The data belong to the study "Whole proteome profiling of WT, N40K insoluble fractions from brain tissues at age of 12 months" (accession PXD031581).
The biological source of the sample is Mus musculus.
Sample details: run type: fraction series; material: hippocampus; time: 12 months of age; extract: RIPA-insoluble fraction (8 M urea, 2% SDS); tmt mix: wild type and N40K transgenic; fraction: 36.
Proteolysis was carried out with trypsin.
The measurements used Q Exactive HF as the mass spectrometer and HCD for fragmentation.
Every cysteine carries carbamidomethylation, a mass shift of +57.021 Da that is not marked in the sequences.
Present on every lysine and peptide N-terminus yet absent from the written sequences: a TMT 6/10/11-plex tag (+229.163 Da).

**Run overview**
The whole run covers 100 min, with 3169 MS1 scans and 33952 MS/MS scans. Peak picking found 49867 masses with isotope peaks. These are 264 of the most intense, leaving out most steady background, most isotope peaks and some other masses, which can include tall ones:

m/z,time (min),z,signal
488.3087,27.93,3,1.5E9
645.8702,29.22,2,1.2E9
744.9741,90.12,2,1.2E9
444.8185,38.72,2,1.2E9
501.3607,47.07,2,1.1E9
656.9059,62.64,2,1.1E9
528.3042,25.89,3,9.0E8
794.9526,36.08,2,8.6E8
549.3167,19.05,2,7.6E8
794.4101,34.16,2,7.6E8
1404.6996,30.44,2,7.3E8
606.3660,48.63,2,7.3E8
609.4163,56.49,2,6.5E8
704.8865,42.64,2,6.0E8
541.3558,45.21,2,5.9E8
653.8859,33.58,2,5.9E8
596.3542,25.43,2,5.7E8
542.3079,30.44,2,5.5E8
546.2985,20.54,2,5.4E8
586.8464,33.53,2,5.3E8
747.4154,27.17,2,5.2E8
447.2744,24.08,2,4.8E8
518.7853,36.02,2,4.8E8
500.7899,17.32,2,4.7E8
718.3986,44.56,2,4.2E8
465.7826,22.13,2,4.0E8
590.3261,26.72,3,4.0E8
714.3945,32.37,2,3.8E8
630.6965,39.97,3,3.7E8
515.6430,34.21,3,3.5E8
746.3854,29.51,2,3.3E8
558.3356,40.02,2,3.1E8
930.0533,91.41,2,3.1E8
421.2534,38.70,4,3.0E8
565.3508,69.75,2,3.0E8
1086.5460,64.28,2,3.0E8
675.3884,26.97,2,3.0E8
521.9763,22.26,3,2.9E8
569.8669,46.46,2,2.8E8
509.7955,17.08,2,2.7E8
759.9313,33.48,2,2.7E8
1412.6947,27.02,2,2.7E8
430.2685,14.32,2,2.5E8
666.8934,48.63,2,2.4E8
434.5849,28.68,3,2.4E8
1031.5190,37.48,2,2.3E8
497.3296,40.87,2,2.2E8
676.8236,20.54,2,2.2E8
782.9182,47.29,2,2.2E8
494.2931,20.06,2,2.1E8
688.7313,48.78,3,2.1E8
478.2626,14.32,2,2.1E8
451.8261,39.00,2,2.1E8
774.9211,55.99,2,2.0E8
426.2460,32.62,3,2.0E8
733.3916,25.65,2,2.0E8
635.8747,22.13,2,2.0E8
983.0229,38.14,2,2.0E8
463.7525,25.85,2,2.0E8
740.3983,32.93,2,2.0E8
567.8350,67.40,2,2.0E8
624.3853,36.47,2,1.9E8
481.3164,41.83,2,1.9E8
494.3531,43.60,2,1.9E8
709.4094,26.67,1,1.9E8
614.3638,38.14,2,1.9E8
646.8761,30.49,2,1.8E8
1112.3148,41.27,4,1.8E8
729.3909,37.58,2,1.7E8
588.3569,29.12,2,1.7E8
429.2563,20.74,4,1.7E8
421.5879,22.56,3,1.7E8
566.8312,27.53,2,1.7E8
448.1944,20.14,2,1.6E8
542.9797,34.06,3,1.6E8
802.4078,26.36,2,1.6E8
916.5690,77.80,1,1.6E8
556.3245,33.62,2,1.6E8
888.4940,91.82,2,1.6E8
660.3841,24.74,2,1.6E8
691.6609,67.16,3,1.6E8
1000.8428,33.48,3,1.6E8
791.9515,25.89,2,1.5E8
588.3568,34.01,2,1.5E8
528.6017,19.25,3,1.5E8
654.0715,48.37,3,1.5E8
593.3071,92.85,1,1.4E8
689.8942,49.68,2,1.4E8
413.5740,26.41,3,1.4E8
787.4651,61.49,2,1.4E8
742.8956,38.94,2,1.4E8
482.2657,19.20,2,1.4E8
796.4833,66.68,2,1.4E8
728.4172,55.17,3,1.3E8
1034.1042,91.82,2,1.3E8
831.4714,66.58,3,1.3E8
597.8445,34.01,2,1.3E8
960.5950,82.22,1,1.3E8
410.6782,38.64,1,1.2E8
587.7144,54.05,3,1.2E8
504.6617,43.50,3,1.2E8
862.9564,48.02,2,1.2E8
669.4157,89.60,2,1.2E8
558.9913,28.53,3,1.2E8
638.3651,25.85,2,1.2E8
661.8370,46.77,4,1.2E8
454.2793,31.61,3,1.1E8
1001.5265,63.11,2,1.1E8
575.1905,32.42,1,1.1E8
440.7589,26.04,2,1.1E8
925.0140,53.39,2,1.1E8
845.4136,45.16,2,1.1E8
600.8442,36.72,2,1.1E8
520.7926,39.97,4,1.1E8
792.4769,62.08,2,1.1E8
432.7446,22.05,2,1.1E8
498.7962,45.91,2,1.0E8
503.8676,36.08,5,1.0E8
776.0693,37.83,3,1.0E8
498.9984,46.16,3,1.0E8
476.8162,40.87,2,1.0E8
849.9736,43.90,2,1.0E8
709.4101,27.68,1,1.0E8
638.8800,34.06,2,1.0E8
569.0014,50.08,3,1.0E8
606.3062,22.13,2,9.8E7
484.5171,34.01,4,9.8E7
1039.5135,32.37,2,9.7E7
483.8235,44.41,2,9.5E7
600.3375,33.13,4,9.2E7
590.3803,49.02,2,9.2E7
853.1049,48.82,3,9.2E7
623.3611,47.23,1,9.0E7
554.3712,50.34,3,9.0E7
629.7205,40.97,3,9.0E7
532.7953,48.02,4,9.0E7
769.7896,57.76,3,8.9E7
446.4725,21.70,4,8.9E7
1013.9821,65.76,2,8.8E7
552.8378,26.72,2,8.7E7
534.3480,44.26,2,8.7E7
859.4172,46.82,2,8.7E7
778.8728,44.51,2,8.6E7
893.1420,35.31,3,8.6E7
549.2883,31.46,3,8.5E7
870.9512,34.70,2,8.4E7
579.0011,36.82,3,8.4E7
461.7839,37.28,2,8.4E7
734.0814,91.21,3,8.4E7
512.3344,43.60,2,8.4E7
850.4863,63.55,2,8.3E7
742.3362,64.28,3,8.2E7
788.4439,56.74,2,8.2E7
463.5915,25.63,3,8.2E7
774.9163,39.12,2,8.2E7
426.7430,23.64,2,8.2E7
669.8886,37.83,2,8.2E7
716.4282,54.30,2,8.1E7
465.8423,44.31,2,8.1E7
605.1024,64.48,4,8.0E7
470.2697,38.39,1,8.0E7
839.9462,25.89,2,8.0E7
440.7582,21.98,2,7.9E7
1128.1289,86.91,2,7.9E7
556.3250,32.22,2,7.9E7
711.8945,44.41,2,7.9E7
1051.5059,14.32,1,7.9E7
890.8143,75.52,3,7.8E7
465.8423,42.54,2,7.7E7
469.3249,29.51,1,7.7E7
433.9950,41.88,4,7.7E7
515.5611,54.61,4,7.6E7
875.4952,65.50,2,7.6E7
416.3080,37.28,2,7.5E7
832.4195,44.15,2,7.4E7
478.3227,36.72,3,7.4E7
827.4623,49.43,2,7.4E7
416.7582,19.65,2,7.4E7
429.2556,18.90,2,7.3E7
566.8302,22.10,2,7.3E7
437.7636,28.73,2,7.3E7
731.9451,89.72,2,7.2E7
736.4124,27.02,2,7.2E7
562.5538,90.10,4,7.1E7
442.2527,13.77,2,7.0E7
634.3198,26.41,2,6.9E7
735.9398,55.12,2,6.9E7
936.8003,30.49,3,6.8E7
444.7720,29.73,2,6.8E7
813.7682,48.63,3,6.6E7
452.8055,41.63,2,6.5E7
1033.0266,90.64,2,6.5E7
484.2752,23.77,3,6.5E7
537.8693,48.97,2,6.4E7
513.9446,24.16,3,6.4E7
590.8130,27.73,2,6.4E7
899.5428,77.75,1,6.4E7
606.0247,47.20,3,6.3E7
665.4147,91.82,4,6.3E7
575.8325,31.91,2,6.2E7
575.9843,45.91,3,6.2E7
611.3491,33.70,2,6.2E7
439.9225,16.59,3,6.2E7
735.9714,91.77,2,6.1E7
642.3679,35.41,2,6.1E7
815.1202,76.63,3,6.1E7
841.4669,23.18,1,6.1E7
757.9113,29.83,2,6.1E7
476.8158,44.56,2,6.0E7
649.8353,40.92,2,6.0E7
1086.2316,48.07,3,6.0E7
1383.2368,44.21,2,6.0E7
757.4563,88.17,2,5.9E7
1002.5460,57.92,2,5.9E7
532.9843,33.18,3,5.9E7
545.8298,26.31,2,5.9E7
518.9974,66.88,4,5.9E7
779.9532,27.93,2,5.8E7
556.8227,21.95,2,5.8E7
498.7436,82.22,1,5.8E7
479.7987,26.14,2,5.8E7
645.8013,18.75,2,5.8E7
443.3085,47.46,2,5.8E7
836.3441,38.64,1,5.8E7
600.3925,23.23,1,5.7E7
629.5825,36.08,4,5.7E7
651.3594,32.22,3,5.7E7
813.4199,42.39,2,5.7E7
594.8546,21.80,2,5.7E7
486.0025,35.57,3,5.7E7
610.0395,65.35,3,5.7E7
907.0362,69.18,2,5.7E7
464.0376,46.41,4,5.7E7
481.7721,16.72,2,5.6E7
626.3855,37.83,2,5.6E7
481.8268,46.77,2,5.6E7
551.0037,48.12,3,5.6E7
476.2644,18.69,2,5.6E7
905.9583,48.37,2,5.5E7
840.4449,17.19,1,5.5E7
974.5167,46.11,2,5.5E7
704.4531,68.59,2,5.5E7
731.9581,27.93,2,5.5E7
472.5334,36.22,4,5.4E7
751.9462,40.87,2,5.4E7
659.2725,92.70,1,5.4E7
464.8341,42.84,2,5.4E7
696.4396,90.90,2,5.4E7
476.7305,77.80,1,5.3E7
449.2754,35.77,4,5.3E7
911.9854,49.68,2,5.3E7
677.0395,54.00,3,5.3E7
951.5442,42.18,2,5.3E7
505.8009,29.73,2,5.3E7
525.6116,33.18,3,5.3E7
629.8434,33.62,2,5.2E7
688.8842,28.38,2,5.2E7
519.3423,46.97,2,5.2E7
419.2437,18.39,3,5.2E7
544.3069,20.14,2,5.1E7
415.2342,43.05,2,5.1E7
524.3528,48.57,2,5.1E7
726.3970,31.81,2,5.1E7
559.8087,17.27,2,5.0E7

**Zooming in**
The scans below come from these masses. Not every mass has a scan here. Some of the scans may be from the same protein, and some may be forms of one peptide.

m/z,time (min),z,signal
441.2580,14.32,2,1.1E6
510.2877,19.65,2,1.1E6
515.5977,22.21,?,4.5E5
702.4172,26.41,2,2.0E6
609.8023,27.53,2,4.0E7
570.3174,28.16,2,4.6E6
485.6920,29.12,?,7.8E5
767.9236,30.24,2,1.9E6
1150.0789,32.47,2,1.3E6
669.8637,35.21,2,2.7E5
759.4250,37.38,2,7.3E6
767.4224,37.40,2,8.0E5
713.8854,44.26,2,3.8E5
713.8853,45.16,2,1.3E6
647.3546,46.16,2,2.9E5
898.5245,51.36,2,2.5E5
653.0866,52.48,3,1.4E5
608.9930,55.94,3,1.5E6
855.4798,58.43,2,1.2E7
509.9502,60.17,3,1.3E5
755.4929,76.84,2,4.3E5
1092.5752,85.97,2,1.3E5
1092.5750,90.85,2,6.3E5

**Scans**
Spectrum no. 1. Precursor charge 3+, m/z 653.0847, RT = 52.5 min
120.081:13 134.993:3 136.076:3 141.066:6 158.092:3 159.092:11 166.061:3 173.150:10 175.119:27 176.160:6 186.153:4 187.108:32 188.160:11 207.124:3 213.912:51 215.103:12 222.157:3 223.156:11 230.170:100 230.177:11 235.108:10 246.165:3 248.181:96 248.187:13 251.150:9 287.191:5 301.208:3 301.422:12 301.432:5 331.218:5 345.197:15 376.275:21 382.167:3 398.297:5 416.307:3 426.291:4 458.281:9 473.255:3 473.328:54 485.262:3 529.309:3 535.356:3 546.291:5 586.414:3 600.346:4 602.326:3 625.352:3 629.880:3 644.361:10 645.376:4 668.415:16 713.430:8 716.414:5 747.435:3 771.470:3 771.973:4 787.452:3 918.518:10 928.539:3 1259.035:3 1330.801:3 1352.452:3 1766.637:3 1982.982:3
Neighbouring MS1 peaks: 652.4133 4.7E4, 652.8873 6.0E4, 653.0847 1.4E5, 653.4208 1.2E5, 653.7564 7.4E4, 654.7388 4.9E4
Call: TLNSAANKLIPK
Estimated probability: 90%
From: Protein RUFY3 (Rufy3, Q9D394)
Assignments:
230.170: cleaved tag
473.328: y2
376.275: y1
331.218: b1
716.414: b5
426.291: b2-H2O
645.376: b4
586.414: y3
629.880: b8^2
787.452: b6
416.307: a2

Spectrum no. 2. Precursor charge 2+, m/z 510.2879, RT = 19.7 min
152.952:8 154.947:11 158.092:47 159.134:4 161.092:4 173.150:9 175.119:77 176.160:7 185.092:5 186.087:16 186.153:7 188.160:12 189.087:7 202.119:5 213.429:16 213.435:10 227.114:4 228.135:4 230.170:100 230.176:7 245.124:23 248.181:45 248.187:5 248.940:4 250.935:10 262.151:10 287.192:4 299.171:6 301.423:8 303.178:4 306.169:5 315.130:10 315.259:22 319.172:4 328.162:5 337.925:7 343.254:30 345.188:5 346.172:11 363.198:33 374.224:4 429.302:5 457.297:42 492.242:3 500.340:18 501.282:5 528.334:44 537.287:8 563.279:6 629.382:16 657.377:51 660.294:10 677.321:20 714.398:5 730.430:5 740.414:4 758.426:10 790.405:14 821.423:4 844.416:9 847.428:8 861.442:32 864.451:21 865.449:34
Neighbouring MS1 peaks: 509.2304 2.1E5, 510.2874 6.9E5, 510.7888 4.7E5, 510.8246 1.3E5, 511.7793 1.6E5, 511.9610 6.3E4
Call: LNAETSR
Estimated probability: 99%
From: E3 ubiquitin-protein ligase DZIP3 (Dzip3, Q7TPV2)
Assignments:
230.170: cleaved tag
175.119: y1
657.377: b4
158.092: y1-NH3
528.334: b3
457.297: b2
363.198: y3
343.254: b1
245.124: y2-NH3
315.259: a1
677.321: y6
500.340: a3
629.382: a4
186.087: int(NA)
346.172: y3-NH3
660.294: y6-NH3
315.130: int(NAE)
758.426: b5
262.151: y2
189.087: int(TS)
563.279: y5
501.282: p-H2O^2
429.302: a2
730.430: a5
345.188: y3-H2O
161.092: int(TS-CO)
740.414: b5-H2O
492.242: y4

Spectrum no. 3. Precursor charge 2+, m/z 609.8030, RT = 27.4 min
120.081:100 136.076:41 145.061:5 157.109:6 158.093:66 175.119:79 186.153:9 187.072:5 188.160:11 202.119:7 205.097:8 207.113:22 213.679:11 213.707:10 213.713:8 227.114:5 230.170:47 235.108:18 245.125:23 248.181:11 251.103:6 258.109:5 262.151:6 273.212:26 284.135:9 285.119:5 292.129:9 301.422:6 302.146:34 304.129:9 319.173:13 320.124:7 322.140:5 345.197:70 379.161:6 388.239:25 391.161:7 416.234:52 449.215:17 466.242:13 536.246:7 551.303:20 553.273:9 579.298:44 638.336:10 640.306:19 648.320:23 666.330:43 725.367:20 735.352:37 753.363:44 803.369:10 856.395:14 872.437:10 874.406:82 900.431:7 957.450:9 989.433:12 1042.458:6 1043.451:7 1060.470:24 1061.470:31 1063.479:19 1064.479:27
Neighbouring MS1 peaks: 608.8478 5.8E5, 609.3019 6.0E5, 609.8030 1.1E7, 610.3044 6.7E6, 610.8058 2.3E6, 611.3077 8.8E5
Call: DAYSSFGSR
Estimated probability: 99%
From: Putative ATP-dependent RNA helicase Pl10 (D1Pas1, P16381) (or a close relative)
Assignments:
120.081: F immonium
874.406: y8
175.119: y1
345.197: b1
158.093: y1-NH3
416.234: b2
230.170: cleaved tag
753.363: b5
579.298: b3
666.330: b4
136.076: Y immonium
735.352: b5-H2O
302.146: y3-NH3
388.239: a2
245.125: y2-NH3
648.320: b4-H2O
207.113: int(AY-CO)
551.303: a3
725.367: a5
640.306: y6
235.108: int(AY)
449.215: y4-NH3
856.395: y8-H2O
319.173: y3
466.242: y4
638.336: a4
803.369: y7
872.437: a6
957.450: b7
553.273: y5
292.129: int(SFG)
304.129: int(AYS-H2O)
205.097: int(FG)
900.431: b6
536.246: y5-NH3
262.151: y2
379.161: int(SSFG)
251.103: int(YS)
157.109: y1-H2O
145.061: int(GS)
322.140: int(AYS)

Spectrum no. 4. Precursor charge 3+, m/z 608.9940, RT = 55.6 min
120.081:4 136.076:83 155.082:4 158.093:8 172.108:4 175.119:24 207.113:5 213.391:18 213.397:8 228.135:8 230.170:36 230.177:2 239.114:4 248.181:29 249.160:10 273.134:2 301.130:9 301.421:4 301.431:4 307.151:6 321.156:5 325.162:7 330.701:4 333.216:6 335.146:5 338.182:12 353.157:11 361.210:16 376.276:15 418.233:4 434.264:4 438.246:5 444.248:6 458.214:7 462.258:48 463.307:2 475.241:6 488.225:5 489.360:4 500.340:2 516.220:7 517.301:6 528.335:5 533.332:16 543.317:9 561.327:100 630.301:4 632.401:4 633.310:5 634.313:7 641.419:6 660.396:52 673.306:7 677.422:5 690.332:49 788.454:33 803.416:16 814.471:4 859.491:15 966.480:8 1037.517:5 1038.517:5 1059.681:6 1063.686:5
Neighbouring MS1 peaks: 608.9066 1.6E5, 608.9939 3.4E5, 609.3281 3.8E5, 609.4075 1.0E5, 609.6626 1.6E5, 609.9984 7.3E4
Call: MTVVQAYIGGTHYR
Estimated probability: 99%
From: Plasma membrane calcium-transporting ATPase 4 (Atp2b4, Q6Q477)
Assignments:
561.327: b3
136.076: Y immonium
660.396: b4
690.332: y6
462.258: b2
230.170: cleaved tag
788.454: b5
175.119: y1
533.332: a3
803.416: y7
361.210: b1
859.491: b6
338.182: y2
353.157: int(GGTH)
543.317: b3-H2O
301.130: int(HY)
966.480: y8
228.135: int(VQ)
158.093: y1-NH3
458.214: y3-NH3
673.306: y6-NH3
444.248: b2-H2O
333.216: a1
475.241: y3
321.156: y2-NH3
633.310: y5
1038.517: y9 iso1
1037.517: y9
632.401: a4
239.114: int(TH)
434.264: a2
273.134: int(HY-CO)

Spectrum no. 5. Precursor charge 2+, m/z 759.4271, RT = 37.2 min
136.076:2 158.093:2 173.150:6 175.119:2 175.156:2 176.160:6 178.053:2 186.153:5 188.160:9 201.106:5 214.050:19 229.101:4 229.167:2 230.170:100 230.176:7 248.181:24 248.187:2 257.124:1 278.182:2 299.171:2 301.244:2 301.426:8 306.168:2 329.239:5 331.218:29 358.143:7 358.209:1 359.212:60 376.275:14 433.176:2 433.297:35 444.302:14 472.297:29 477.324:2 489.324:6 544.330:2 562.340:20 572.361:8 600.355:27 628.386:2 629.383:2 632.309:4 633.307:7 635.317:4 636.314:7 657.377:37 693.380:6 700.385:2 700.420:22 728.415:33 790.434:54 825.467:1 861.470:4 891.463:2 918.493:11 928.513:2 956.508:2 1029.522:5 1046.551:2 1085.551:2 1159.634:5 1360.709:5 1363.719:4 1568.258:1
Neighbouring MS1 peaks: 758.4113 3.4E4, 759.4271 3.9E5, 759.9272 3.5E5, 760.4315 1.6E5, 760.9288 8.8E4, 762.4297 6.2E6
Call: ELQGAPMEGK
Estimated probability: 99%
From: Phosphoprotein associated with glycosphingolipid-enriched microdomains 1 (Pag1, Q3U1F9)
Assignments:
230.170: cleaved tag
359.212: b1
790.434: y5
657.377: b4
433.297: y2
728.415: b5
331.218: a1
472.297: b2
600.355: b3
700.420: a5
562.340: y3
444.302: a2
376.275: y1
918.493: y7
572.361: a3
358.143: int(PME)
693.380: y4
1159.634: y9
1029.522: y8-NH3
201.106: int(PM-CO)
229.101: int(PM)
861.470: y6
1046.551: y8
629.383: a4
299.171: int(LQG)
1085.551: b8
928.513: a7
544.330: y3-H2O
956.508: b7
257.124: int(QGA)
825.467: b6

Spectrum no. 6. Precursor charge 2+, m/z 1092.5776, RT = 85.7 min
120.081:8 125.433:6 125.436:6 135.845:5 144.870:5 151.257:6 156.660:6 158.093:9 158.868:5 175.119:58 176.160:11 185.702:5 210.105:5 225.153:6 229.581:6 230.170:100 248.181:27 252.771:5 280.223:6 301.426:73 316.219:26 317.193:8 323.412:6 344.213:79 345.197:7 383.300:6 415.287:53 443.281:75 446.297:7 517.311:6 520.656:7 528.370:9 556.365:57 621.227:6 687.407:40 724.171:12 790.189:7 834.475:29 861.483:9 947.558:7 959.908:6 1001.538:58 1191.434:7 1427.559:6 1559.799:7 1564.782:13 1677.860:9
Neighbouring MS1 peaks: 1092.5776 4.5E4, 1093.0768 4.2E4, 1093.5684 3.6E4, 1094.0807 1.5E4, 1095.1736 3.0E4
Call: NVIMFLGDGM[+15.9949]GVSTVTAAR
Estimated probability: 99%
From: Alkaline phosphatase, tissue-nonspecific isozyme (Alpl, P09242)
Assignments:
230.170: cleaved tag
344.213: b1
443.281: b2
175.119: y1
1001.538: y11-CH4SO
556.365: b3
415.287: a2
687.407: b4
834.475: b5
316.219: a1
1564.782: y16-CH4SO
158.093: y1-NH3
528.370: a3
861.483: y9
1677.860: y17-CH4SO
317.193: y3
120.081: F immonium
947.558: b6
517.311: y5

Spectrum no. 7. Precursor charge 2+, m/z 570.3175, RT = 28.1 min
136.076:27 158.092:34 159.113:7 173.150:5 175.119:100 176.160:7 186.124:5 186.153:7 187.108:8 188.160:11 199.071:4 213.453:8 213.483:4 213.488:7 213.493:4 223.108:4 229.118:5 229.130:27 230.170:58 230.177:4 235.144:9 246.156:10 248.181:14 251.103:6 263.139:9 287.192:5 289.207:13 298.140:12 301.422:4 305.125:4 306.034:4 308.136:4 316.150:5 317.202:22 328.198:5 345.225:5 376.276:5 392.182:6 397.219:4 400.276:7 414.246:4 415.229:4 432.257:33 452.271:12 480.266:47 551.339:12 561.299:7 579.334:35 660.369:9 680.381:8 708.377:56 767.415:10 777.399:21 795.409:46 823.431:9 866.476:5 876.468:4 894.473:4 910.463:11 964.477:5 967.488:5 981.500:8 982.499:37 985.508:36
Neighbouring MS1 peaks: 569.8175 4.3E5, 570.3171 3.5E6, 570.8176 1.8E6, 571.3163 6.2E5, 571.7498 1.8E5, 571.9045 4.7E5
Call: SYVESVAR
Estimated probability: 99%
From: Tensin-1 (Tns1, E9Q0S6)
Assignments:
175.119: y1
230.170: cleaved tag
708.377: b4
480.266: b2
795.409: b5
579.334: b3
158.092: y1-NH3
432.257: y4
136.076: Y immonium
229.130: y2-NH3
317.202: b1
777.399: b5-H2O
289.207: a1
298.140: int(VES-H2O)
452.271: a2
551.339: a3
767.415: a5
246.156: y2
235.144: int(YV-CO)
823.431: y7
660.369: y6
263.139: int(YV)
680.381: a4
187.108: int(SV)
561.299: y5
159.113: int(SV-CO)
392.182: int(YVE)
345.225: y3
229.118: int(VE)
316.150: int(VES)
328.198: y3-NH3
414.246: y4-H2O
876.468: b6-H2O
415.229: y4-NH3
894.473: b6

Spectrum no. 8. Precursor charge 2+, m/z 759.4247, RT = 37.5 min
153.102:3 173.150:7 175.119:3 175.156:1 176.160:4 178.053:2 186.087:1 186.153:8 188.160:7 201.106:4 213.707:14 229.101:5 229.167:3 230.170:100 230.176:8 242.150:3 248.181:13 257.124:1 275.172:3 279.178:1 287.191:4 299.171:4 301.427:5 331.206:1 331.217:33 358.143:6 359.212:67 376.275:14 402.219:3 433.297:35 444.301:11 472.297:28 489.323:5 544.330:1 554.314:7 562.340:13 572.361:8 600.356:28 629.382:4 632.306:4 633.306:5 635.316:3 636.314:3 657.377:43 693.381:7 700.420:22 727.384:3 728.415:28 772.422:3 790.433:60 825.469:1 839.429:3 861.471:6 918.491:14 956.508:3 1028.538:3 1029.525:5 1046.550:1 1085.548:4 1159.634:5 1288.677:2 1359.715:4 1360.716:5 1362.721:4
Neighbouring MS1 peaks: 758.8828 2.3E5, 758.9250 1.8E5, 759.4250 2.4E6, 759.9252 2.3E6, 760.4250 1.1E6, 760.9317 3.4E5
Same precursor as scan 5 and at about the same time. Recurring here: that scan's y2, y3, y4, y5, y6, y7, y8 and y9.
Call: ELQGAPMEGK
Estimated probability: 99%
From: Phosphoprotein associated with glycosphingolipid-enriched microdomains 1 (Pag1, Q3U1F9)
Assignments:
230.170: cleaved tag
359.212: b1
790.433: y5
657.377: b4
433.297: y2
331.217: a1
472.297: b2
728.415: b5
600.356: b3
700.420: a5
918.491: y7
376.275: y1
562.340: y3
444.301: a2
572.361: a3
693.381: y4
861.471: y6
358.143: int(PME)
1029.525: y8-NH3
1159.634: y9
229.101: int(PM)
201.106: int(PM-CO)
299.171: int(LQG)
1085.548: b8
629.382: a4
956.508: b7
242.150: int(LQ)
772.422: y5-H2O
1028.538: y8-H2O
1046.550: y8
825.469: b6
544.330: y3-H2O
186.087: int(QG)
257.124: int(QGA)

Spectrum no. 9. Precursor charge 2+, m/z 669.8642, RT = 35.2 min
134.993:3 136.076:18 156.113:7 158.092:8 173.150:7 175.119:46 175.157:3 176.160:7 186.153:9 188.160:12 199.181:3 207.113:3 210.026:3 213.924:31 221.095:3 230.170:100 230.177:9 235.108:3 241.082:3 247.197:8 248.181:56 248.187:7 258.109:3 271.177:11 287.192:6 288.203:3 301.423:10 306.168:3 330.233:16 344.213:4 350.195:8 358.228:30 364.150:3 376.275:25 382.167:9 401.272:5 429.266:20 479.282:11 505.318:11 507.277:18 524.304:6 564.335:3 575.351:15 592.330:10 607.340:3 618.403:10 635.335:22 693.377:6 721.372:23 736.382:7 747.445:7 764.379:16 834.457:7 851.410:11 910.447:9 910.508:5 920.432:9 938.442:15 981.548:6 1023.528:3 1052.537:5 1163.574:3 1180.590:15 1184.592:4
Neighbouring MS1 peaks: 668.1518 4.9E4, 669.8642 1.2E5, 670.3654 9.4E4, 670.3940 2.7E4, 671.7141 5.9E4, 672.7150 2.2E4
Call: GGYQESSLLR
Estimated probability: 99%
From: Galactosylgalactosylxylosylprotein 3-beta-glucuronosyltransferase 1 (B3gat1, Q9CW73)
Assignments:
230.170: cleaved tag
175.119: y1
635.335: b4
507.277: b3
136.076: Y immonium
764.379: b5
938.442: b7
575.351: y5
271.177: y2-NH3
479.282: a3
851.410: b6
920.432: b7-H2O
910.447: a7
158.092: y1-NH3
736.382: a5
287.192: b1
1052.537: y9
344.213: b2
607.340: a4
288.203: y2
Probable second peptide in the scan: QAYEIEK (2+, m/z 669.89): y1 376.275, b2 429.266, y2 505.318, b3 592.330, y3 618.403, b4 721.372, y4 747.445, b5 834.457, y5 910.508, y6 981.548

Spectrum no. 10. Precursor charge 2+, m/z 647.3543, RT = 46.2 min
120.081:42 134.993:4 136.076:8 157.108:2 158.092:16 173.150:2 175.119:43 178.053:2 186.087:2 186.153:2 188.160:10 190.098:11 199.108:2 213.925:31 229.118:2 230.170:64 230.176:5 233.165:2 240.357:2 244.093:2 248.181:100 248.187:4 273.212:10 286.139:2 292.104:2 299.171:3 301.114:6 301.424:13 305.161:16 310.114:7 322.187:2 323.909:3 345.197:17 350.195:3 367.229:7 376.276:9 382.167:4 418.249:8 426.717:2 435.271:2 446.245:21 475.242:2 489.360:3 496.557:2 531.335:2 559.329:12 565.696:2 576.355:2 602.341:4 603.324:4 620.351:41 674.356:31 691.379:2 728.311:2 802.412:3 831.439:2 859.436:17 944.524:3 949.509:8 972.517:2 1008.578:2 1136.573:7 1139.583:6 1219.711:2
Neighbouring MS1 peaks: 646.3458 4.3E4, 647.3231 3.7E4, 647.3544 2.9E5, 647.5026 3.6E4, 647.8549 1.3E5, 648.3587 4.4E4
Call: DTIDQGLFR
Estimated probability: 99%
From: eIF-2-alpha kinase GCN2 (Eif2ak4, Q9QZ05)
Assignments:
230.170: cleaved tag
175.119: y1
120.081: F immonium
620.351: y5
674.356: b4
446.245: b2
345.197: b1
859.436: b6
305.161: y2-NH3
158.092: y1-NH3
559.329: b3
949.509: y8
418.249: a2
301.114: int(DQG)
603.324: y5-NH3
944.524: a7
802.412: b5
299.171: int(QGL)
972.517: b7
322.187: y2
229.118: int(ID)
157.108: y1-H2O
186.087: int(QG)
435.271: y3
831.439: y7-NH3
244.093: int(DQ)
531.335: a3

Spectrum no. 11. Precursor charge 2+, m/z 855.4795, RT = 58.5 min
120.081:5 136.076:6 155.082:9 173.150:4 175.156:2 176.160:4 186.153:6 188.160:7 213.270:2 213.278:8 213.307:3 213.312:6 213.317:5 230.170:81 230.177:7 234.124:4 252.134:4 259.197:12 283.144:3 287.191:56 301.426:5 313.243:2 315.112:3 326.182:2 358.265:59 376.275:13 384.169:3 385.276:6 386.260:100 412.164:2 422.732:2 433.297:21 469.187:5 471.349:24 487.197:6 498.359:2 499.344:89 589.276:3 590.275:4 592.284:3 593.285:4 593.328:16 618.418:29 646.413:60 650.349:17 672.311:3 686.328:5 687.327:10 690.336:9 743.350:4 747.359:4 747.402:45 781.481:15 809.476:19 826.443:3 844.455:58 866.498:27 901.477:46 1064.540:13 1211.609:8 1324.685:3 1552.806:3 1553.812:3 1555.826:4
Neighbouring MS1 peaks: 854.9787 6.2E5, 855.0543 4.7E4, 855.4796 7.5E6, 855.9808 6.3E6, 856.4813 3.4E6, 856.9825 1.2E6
Call: GVLFYGPPGCGK
Estimated probability: 99%
From: Transitional endoplasmic reticulum ATPase (Vcp, Q01853)
Assignments:
386.260: b2
499.344: b3
230.170: cleaved tag
646.413: b4
358.265: a2
844.455: y6
287.191: b1
901.477: y7
747.402: y5
618.418: a4
866.498: b6
471.349: a3
433.297: y2
809.476: b5
650.349: y4
593.328: y3
781.481: a5
1064.540: y8
376.275: y1
259.197: a1
155.082: int(GP)
1211.609: y9
136.076: Y immonium
120.081: F immonium
469.187: int(PPGCG)
252.134: int(GPP)
1324.685: y10
315.112: int(PGC)
422.732: y6^2
412.164: int(PPGC)

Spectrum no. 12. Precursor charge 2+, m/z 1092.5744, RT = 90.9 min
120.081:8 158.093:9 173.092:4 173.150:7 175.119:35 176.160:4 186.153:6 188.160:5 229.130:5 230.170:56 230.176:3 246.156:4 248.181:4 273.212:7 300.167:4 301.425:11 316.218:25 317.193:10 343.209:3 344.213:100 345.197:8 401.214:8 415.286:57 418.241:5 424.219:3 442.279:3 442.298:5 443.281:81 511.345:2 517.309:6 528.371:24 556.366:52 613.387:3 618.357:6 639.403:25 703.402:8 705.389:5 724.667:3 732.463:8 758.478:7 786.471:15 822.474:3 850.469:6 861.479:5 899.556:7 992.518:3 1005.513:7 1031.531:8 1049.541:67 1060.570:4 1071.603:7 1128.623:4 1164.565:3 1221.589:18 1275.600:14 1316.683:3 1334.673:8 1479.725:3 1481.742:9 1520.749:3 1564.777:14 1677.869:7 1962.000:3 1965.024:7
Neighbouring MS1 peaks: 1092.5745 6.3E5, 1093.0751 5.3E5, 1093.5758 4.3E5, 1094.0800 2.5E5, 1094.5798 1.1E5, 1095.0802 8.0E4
The same precursor as scan 6, but 5 min later. A modification may sit on another residue here, which would move the fragments between the two sites. Recurring here: scan 6's b1, b2, b3, y1, y3, y5 and y9.
Call: NVIM[+15.9949]FLGDGMGVSTVTAAR
Estimated probability: 99%
From: Alkaline phosphatase, tissue-nonspecific isozyme (Alpl, P09242)
Assignments:
344.213: b1
443.281: b2
1049.541: y11
415.286: a2
230.170: cleaved tag
556.366: b3
175.119: y1
639.403: b4-CH4SO
316.218: a1
528.371: a3
1221.589: y13
786.471: b5-CH4SO
1564.777: y16-CH4SO
317.193: y3
1481.742: y15
158.093: y1-NH3
703.402: b4
1334.673: y14
401.214: y4-NH3
120.081: F immonium
1031.531: y11-H2O
1071.603: b8-CH4SO
1677.869: y17-CH4SO
899.556: b6-CH4SO
517.309: y5
850.469: b5
618.357: y6
861.479: y9
705.389: y7
229.130: y2-NH3
418.241: y4
1128.623: b9-CH4SO
1060.570: p-CH4SO^2
246.156: y2
173.092: int(TA)
300.167: y3-NH3
1164.565: y12
822.474: a5
1316.683: b11-CH4SO
992.518: y10

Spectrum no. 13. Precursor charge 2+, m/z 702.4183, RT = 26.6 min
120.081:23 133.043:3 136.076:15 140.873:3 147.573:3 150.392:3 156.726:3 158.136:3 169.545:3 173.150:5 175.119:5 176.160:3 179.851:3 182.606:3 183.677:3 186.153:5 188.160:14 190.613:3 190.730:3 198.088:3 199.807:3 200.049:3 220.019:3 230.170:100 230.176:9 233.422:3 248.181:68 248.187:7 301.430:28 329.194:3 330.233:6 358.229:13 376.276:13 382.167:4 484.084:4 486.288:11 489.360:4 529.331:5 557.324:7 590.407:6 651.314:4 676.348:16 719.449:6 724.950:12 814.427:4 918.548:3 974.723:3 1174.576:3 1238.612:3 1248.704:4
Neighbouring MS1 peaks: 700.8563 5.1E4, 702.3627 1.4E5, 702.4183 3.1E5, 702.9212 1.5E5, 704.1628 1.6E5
Call: QQAQETLK
Estimated probability: 99%
From: Alkaline phosphatase, tissue-nonspecific isozyme (Alpl, P09242)
Assignments:
230.170: cleaved tag
376.276: y1
358.229: b1
486.288: b2
557.324: b3
330.233: a1
590.407: y3
719.449: y4
529.331: a3
489.360: y2
814.427: b5
918.548: y6

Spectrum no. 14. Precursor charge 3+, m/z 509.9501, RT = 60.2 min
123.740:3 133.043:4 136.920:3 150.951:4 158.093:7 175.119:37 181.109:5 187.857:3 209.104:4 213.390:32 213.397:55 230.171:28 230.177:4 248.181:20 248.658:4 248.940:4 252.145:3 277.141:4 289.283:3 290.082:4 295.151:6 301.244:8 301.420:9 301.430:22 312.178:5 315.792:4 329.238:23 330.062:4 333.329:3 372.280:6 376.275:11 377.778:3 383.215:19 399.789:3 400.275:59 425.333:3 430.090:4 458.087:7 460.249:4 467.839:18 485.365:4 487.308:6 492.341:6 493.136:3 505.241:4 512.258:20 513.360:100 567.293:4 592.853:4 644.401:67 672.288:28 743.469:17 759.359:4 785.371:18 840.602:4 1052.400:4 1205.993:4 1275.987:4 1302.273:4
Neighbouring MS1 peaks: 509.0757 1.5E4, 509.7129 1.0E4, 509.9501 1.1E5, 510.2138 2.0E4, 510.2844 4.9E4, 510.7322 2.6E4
Call: VALMVLCEAHR
Estimated probability: 99%
From: Histone-lysine N-methyltransferase EHMT2 (Ehmt2, Q9Z148)
Assignments:
513.360: b3
644.401: b4
400.275: b2
175.119: y1
230.171: cleaved tag
672.288: y5
329.238: b1
512.258: y4
383.215: y3
785.371: y6
743.469: b5
301.244: a1
158.093: y1-NH3
295.151: y2-NH3
372.280: a2
312.178: y2
181.109: int(AH-CO)
485.365: a3
133.043: C(cam) immonium
290.082: int(CE)
209.104: int(AH)

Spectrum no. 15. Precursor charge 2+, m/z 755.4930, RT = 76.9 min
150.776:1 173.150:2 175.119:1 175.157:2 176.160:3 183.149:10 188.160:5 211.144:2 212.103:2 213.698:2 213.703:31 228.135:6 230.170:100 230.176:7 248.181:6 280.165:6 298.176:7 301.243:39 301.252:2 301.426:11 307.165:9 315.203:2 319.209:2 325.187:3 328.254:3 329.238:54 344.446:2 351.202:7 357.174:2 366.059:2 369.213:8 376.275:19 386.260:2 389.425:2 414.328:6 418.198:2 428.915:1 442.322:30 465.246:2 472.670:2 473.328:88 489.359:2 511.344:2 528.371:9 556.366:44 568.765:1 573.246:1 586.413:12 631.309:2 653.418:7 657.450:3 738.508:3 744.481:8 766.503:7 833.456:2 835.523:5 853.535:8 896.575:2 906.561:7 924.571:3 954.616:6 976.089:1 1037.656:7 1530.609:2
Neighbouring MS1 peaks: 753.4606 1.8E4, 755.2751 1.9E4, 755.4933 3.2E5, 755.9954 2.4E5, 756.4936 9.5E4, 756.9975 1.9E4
Call: VLNPISALPK
Estimated probability: 99%
From: E3 ubiquitin-protein ligase DZIP3 (Dzip3, Q7TPV2)
Assignments:
230.170: cleaved tag
473.328: y2
329.238: b1
556.366: b3
301.243: a1
442.322: b2
376.275: y1
586.413: y3
183.149: int(PI-CO)
528.371: a3
369.213: int(PISA)
744.481: y5
853.535: b6
766.503: b5
298.176: int(PIS)
1037.656: b8
906.561: b7-H2O
653.418: b4
954.616: y7
228.135: int(LN)
414.328: a2
280.165: int(PIS-H2O)
835.523: b6-H2O
738.508: a5
325.187: int(LNP)
924.571: b7
657.450: y4
211.144: int(PI)
896.575: a7
212.103: int(NP)

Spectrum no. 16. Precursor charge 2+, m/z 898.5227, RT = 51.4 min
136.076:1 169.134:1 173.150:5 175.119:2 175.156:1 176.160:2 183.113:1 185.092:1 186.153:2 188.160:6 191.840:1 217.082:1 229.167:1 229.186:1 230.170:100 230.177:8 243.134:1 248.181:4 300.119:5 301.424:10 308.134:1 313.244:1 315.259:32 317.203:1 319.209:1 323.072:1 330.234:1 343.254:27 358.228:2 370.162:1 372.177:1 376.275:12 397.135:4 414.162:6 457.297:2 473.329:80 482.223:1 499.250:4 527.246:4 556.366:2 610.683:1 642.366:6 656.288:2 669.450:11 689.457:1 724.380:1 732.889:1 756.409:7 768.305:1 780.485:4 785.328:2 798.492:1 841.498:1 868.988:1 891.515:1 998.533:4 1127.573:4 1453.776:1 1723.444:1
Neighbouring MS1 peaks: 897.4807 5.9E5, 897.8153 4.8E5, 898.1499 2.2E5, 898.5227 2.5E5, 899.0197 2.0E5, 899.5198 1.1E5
Call: IPSDNLEEPVPK
Estimated probability: 90%
From: Activity-dependent neuroprotector homeobox protein (Adnp, Q9Z103)
Assignments:
230.170: cleaved tag
473.329: y2
315.259: a1
343.254: b1
376.275: y1
669.450: y4
756.409: b5
642.366: b4
414.162: int(PSDN)
300.119: int(PSD)
1127.573: b8
780.485: y5-H2O
527.246: int(PSDNL)
998.533: b7
656.288: int(PSDNLE)
243.134: int(LE)
798.492: y5
1453.776: y11
372.177: int(LEE)
185.092: int(PS)

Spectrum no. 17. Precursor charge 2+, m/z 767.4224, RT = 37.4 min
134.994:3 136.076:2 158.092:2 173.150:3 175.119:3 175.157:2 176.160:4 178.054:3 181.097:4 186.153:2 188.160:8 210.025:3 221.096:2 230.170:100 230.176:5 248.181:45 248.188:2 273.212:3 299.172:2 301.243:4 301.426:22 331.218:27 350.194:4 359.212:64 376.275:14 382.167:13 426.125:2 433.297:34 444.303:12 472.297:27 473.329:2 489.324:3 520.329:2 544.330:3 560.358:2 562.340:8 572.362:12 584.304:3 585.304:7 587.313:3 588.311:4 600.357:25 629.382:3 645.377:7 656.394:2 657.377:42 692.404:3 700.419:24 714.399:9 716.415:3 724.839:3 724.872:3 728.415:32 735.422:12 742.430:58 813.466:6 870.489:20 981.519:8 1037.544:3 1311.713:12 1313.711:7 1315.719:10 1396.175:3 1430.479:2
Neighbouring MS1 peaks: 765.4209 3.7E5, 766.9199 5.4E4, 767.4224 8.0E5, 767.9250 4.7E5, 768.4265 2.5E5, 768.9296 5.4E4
Relative to scan 5, the neutral mass is about 15.99 Da heavier. Shared peaks include that scan's b1, b2, b3, b4, b5, y1, y2 and y3.
Call: ELQGAPM[+15.9949]EGK
Estimated probability: 99%
From: Phosphoprotein associated with glycosphingolipid-enriched microdomains 1 (Pag1, Q3U1F9)
Assignments:
230.170: cleaved tag
359.212: b1
742.430: y5-CH4SO
657.377: b4
433.297: y2
728.415: b5
331.218: a1
472.297: b2
600.357: b3
700.419: a5
870.489: y7-CH4SO
376.275: y1
444.303: a2
735.422: p-CH4SO^2
572.362: a3
562.340: y3
645.377: y4-CH4SO
813.466: y6-CH4SO
1037.544: b8-CH4SO
544.330: y3-H2O
629.382: a4
299.172: int(LQG)

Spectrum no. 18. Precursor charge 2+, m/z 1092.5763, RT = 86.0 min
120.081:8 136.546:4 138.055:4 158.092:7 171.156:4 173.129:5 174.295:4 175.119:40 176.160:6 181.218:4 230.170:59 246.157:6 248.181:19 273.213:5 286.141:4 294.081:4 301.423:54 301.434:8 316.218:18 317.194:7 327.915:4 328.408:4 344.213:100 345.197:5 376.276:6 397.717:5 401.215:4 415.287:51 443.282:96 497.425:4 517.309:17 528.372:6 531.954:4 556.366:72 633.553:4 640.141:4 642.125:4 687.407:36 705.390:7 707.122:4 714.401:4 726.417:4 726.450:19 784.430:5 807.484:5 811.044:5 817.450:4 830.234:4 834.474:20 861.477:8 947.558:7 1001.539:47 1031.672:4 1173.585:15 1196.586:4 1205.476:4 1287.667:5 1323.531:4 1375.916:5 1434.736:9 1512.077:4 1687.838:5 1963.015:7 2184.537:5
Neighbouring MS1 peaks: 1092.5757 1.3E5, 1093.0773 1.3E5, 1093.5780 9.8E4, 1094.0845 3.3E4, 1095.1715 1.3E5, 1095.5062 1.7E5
Same precursor as scan 6 and at about the same time. Recurring here: that scan's b3, b4, b5, b6, y1, y3, y5 and y9.
Call: NVIMFLGDGM[+15.9949]GVSTVTAAR
Estimated probability: 99%
From: Alkaline phosphatase, tissue-nonspecific isozyme (Alpl, P09242)
Assignments:
344.213: b1
443.282: b2
556.366: b3
230.170: cleaved tag
415.287: a2
1001.539: y11-CH4SO
175.119: y1
687.407: b4
834.474: b5
316.218: a1
517.309: y5
1173.585: y13-CH4SO
861.477: y9
120.081: F immonium
158.092: y1-NH3
947.558: b6
317.194: y3
705.390: y7
528.372: a3
246.157: y2
401.215: y4-NH3
817.450: b5-NH3
286.141: int(LGD)

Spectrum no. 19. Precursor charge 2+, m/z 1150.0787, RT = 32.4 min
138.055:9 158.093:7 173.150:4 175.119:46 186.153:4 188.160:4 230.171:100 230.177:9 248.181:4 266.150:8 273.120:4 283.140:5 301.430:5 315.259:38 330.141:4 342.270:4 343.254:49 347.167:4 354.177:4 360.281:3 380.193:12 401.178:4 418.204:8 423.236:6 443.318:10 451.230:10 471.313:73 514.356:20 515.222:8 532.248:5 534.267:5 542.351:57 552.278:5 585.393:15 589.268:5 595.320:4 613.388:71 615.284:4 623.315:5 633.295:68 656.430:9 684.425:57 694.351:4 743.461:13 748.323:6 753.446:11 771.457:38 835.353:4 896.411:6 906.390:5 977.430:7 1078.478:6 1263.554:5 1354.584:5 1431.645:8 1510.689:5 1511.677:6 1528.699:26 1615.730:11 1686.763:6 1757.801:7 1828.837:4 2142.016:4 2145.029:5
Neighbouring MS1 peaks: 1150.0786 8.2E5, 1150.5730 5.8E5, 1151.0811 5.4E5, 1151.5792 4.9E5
Call: IQAAASPPANATAASDTNAGDR
Estimated probability: 99%
From: Glycogen synthase kinase-3 beta (Gsk3b, Q9WV60)
Assignments:
230.171: cleaved tag
471.313: b2
613.388: b4
633.295: y6
542.351: b3
684.425: b5
343.254: b1
175.119: y1
771.457: b6
315.259: a1
1528.699: y16
514.356: a3
585.393: a4
743.461: a6
380.193: int(PPAN)
753.446: b6-H2O
1615.730: y17
443.318: a2
451.230: int(PPANA)
656.430: a5
1431.645: y15
418.204: y4
266.150: int(PPA)
515.222: y5-NH3
977.430: y10
158.093: y1-NH3
1757.801: y19
1686.763: y18
1511.677: y16-NH3
748.323: y7
1078.478: y11
1510.689: y16-H2O
532.248: y5
552.278: int(PPANAT)
1263.554: y13
906.390: y9
283.140: int(PAN)
347.167: y3
1828.837: y20
615.284: y6-H2O
835.353: y8
401.178: y4-NH3
273.120: y2-NH3
354.177: int(PANA)
330.141: y3-NH3

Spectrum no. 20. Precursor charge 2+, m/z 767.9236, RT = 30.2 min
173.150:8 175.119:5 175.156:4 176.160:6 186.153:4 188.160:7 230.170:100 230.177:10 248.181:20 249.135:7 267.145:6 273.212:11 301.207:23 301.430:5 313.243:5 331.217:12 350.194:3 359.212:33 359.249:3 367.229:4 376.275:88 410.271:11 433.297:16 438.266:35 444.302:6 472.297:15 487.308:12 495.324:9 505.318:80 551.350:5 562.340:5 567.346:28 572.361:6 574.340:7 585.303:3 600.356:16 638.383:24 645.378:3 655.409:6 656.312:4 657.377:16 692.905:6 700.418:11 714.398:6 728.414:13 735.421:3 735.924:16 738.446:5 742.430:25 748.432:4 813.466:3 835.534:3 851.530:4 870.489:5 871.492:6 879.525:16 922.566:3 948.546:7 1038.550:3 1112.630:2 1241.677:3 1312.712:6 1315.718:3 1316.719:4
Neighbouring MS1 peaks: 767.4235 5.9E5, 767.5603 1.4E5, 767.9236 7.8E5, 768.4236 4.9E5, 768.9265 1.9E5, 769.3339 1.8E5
Call: ELQGAPM[+15.9949]EGK with an M+1 precursor
Estimated probability: 85%
Next best: ELQGAP[+15.9949]MEGK with an M+1 precursor, 10%
Too few site-determining ions to place the modification firmly.
From: Phosphoprotein associated with glycosphingolipid-enriched microdomains 1 (Pag1, Q3U1F9)
Assignments for the leading candidate:
230.170: cleaved tag
376.275: y1
359.212: b1
742.430: y5-CH4SO
433.297: y2
600.356: b3
735.924: p-CH4SO^2 iso1
657.377: b4
472.297: b2
728.414: b5
331.217: a1
700.418: a5
871.492: y7-CH4SO iso1
444.302: a2
572.361: a3
870.489: y7-CH4SO
562.340: y3
813.466: y6-CH4SO
359.249: y1-NH3
735.421: p-CH4SO^2
645.378: y4-CH4SO

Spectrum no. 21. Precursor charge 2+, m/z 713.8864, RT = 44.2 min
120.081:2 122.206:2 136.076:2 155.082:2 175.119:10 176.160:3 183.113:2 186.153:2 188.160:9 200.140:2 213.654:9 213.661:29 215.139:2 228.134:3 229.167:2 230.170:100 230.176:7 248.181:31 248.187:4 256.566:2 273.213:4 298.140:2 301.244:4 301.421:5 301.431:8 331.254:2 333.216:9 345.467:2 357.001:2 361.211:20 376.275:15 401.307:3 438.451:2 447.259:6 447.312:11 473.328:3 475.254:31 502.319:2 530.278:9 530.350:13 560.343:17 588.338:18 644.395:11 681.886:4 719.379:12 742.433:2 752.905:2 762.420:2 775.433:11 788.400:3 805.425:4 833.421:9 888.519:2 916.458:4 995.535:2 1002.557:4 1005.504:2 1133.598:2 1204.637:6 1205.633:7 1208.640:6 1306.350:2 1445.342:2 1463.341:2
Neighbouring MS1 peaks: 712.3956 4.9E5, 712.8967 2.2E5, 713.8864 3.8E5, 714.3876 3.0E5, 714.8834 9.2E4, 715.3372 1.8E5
Call: MNLMNM[+15.9949]AK
Estimated probability: 99%
From: Protein RUFY3 (Rufy3, Q9D394)
Assignments:
230.170: cleaved tag
475.254: b2
361.211: b1
588.338: b3
560.343: a3
376.275: y1
530.350: y3-CH4SO
719.379: b4
644.395: y4-CH4SO
775.433: y5-CH4SO
447.312: y2
333.216: a1
833.421: b5
447.259: a2
1002.557: y7-CH4SO
805.425: a5
681.886: p-CH4SO^2
916.458: b6-CH4SO
888.519: y6-CH4SO

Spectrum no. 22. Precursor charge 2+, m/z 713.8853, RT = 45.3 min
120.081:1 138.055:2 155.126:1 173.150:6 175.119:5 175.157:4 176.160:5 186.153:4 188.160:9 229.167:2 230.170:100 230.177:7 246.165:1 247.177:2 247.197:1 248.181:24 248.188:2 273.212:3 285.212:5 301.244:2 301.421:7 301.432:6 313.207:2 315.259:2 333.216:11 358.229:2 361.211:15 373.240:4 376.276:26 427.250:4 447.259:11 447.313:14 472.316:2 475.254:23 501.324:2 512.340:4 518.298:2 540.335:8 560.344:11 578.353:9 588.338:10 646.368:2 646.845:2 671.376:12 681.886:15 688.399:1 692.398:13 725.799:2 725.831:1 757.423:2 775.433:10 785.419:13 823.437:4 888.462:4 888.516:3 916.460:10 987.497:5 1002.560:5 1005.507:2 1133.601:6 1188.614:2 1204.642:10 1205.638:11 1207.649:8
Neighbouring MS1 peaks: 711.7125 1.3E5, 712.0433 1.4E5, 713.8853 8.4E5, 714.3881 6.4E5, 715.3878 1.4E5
The same precursor as scan 21. A modification may sit on another residue here, which would move the fragments between the two sites. Shared peaks include that scan's b1, b2, b3, y1 and y2.
Call: MNLM[+15.9949]NMAK
Estimated probability: 99%
From: Protein RUFY3 (Rufy3, Q9D394)
Assignments:
230.170: cleaved tag
376.276: y1
475.254: b2
681.886: p-CH4SO^2
361.211: b1
447.313: y2
785.419: b5-CH4SO
692.398: y4
671.376: b4-CH4SO
560.344: a3
333.216: a1
447.259: a2
775.433: y5-CH4SO
916.460: b6-CH4SO
588.338: b3
578.353: y3
987.497: b7-CH4SO
1002.560: y7-CH4SO
888.516: y6-CH4SO

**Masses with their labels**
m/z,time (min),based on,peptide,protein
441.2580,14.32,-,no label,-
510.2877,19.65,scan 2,LNAETSR,Dzip3
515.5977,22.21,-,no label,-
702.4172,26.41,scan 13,QQAQETLK,Alpl
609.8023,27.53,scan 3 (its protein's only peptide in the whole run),DAYSSFGSR,D1Pas1 (or a close relative) (rests on one peptide)
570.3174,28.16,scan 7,SYVESVAR,Tns1
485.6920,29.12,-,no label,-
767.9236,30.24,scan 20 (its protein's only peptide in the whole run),ELQGAPM[+15.9949]EGK with an M+1 precursor (site uncertain),Pag1 (rests on one peptide)
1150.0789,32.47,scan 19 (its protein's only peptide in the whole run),IQAAASPPANATAASDTNAGDR,Gsk3b (rests on one peptide)
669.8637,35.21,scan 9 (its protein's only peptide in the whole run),GGYQESSLLR,B3gat1 (rests on one peptide)
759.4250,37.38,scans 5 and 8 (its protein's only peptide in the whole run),ELQGAPMEGK,Pag1 (rests on one peptide)
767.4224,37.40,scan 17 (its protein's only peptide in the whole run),ELQGAPM[+15.9949]EGK,Pag1 (rests on one peptide)
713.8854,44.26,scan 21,MNLMNM[+15.9949]AK,Rufy3
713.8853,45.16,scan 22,MNLM[+15.9949]NMAK,Rufy3
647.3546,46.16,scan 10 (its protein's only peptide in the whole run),DTIDQGLFR,Eif2ak4 (rests on one peptide)
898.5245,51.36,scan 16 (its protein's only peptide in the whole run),IPSDNLEEPVPK,Adnp (rests on one peptide)
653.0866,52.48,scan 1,TLNSAANKLIPK,Rufy3
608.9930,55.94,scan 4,MTVVQAYIGGTHYR,Atp2b4
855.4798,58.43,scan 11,GVLFYGPPGCGK,Vcp
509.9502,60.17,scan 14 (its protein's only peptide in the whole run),VALMVLCEAHR,Ehmt2 (rests on one peptide)
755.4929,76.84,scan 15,VLNPISALPK,Dzip3
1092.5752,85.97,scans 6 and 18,NVIMFLGDGM[+15.9949]GVSTVTAAR,Alpl
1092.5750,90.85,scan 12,NVIM[+15.9949]FLGDGMGVSTVTAAR,Alpl

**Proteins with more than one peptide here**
- Scans 1, 21 and 22: 2 peptides of Protein RUFY3 (Rufy3, Q9D394). These scans cover residues 70-77 and 456-467 of its 469 residues.
- Scans 2 and 15: 2 peptides of E3 ubiquitin-protein ligase DZIP3 (Dzip3, Q7TPV2). These scans cover residues 58-67 and 854-860 of its 1204 residues.
- Scans 6, 12, 13 and 18: 2 peptides of Alkaline phosphatase, tissue-nonspecific isozyme (Alpl, P09242). These scans cover residues 31-38 and 53-71 of its 524 residues.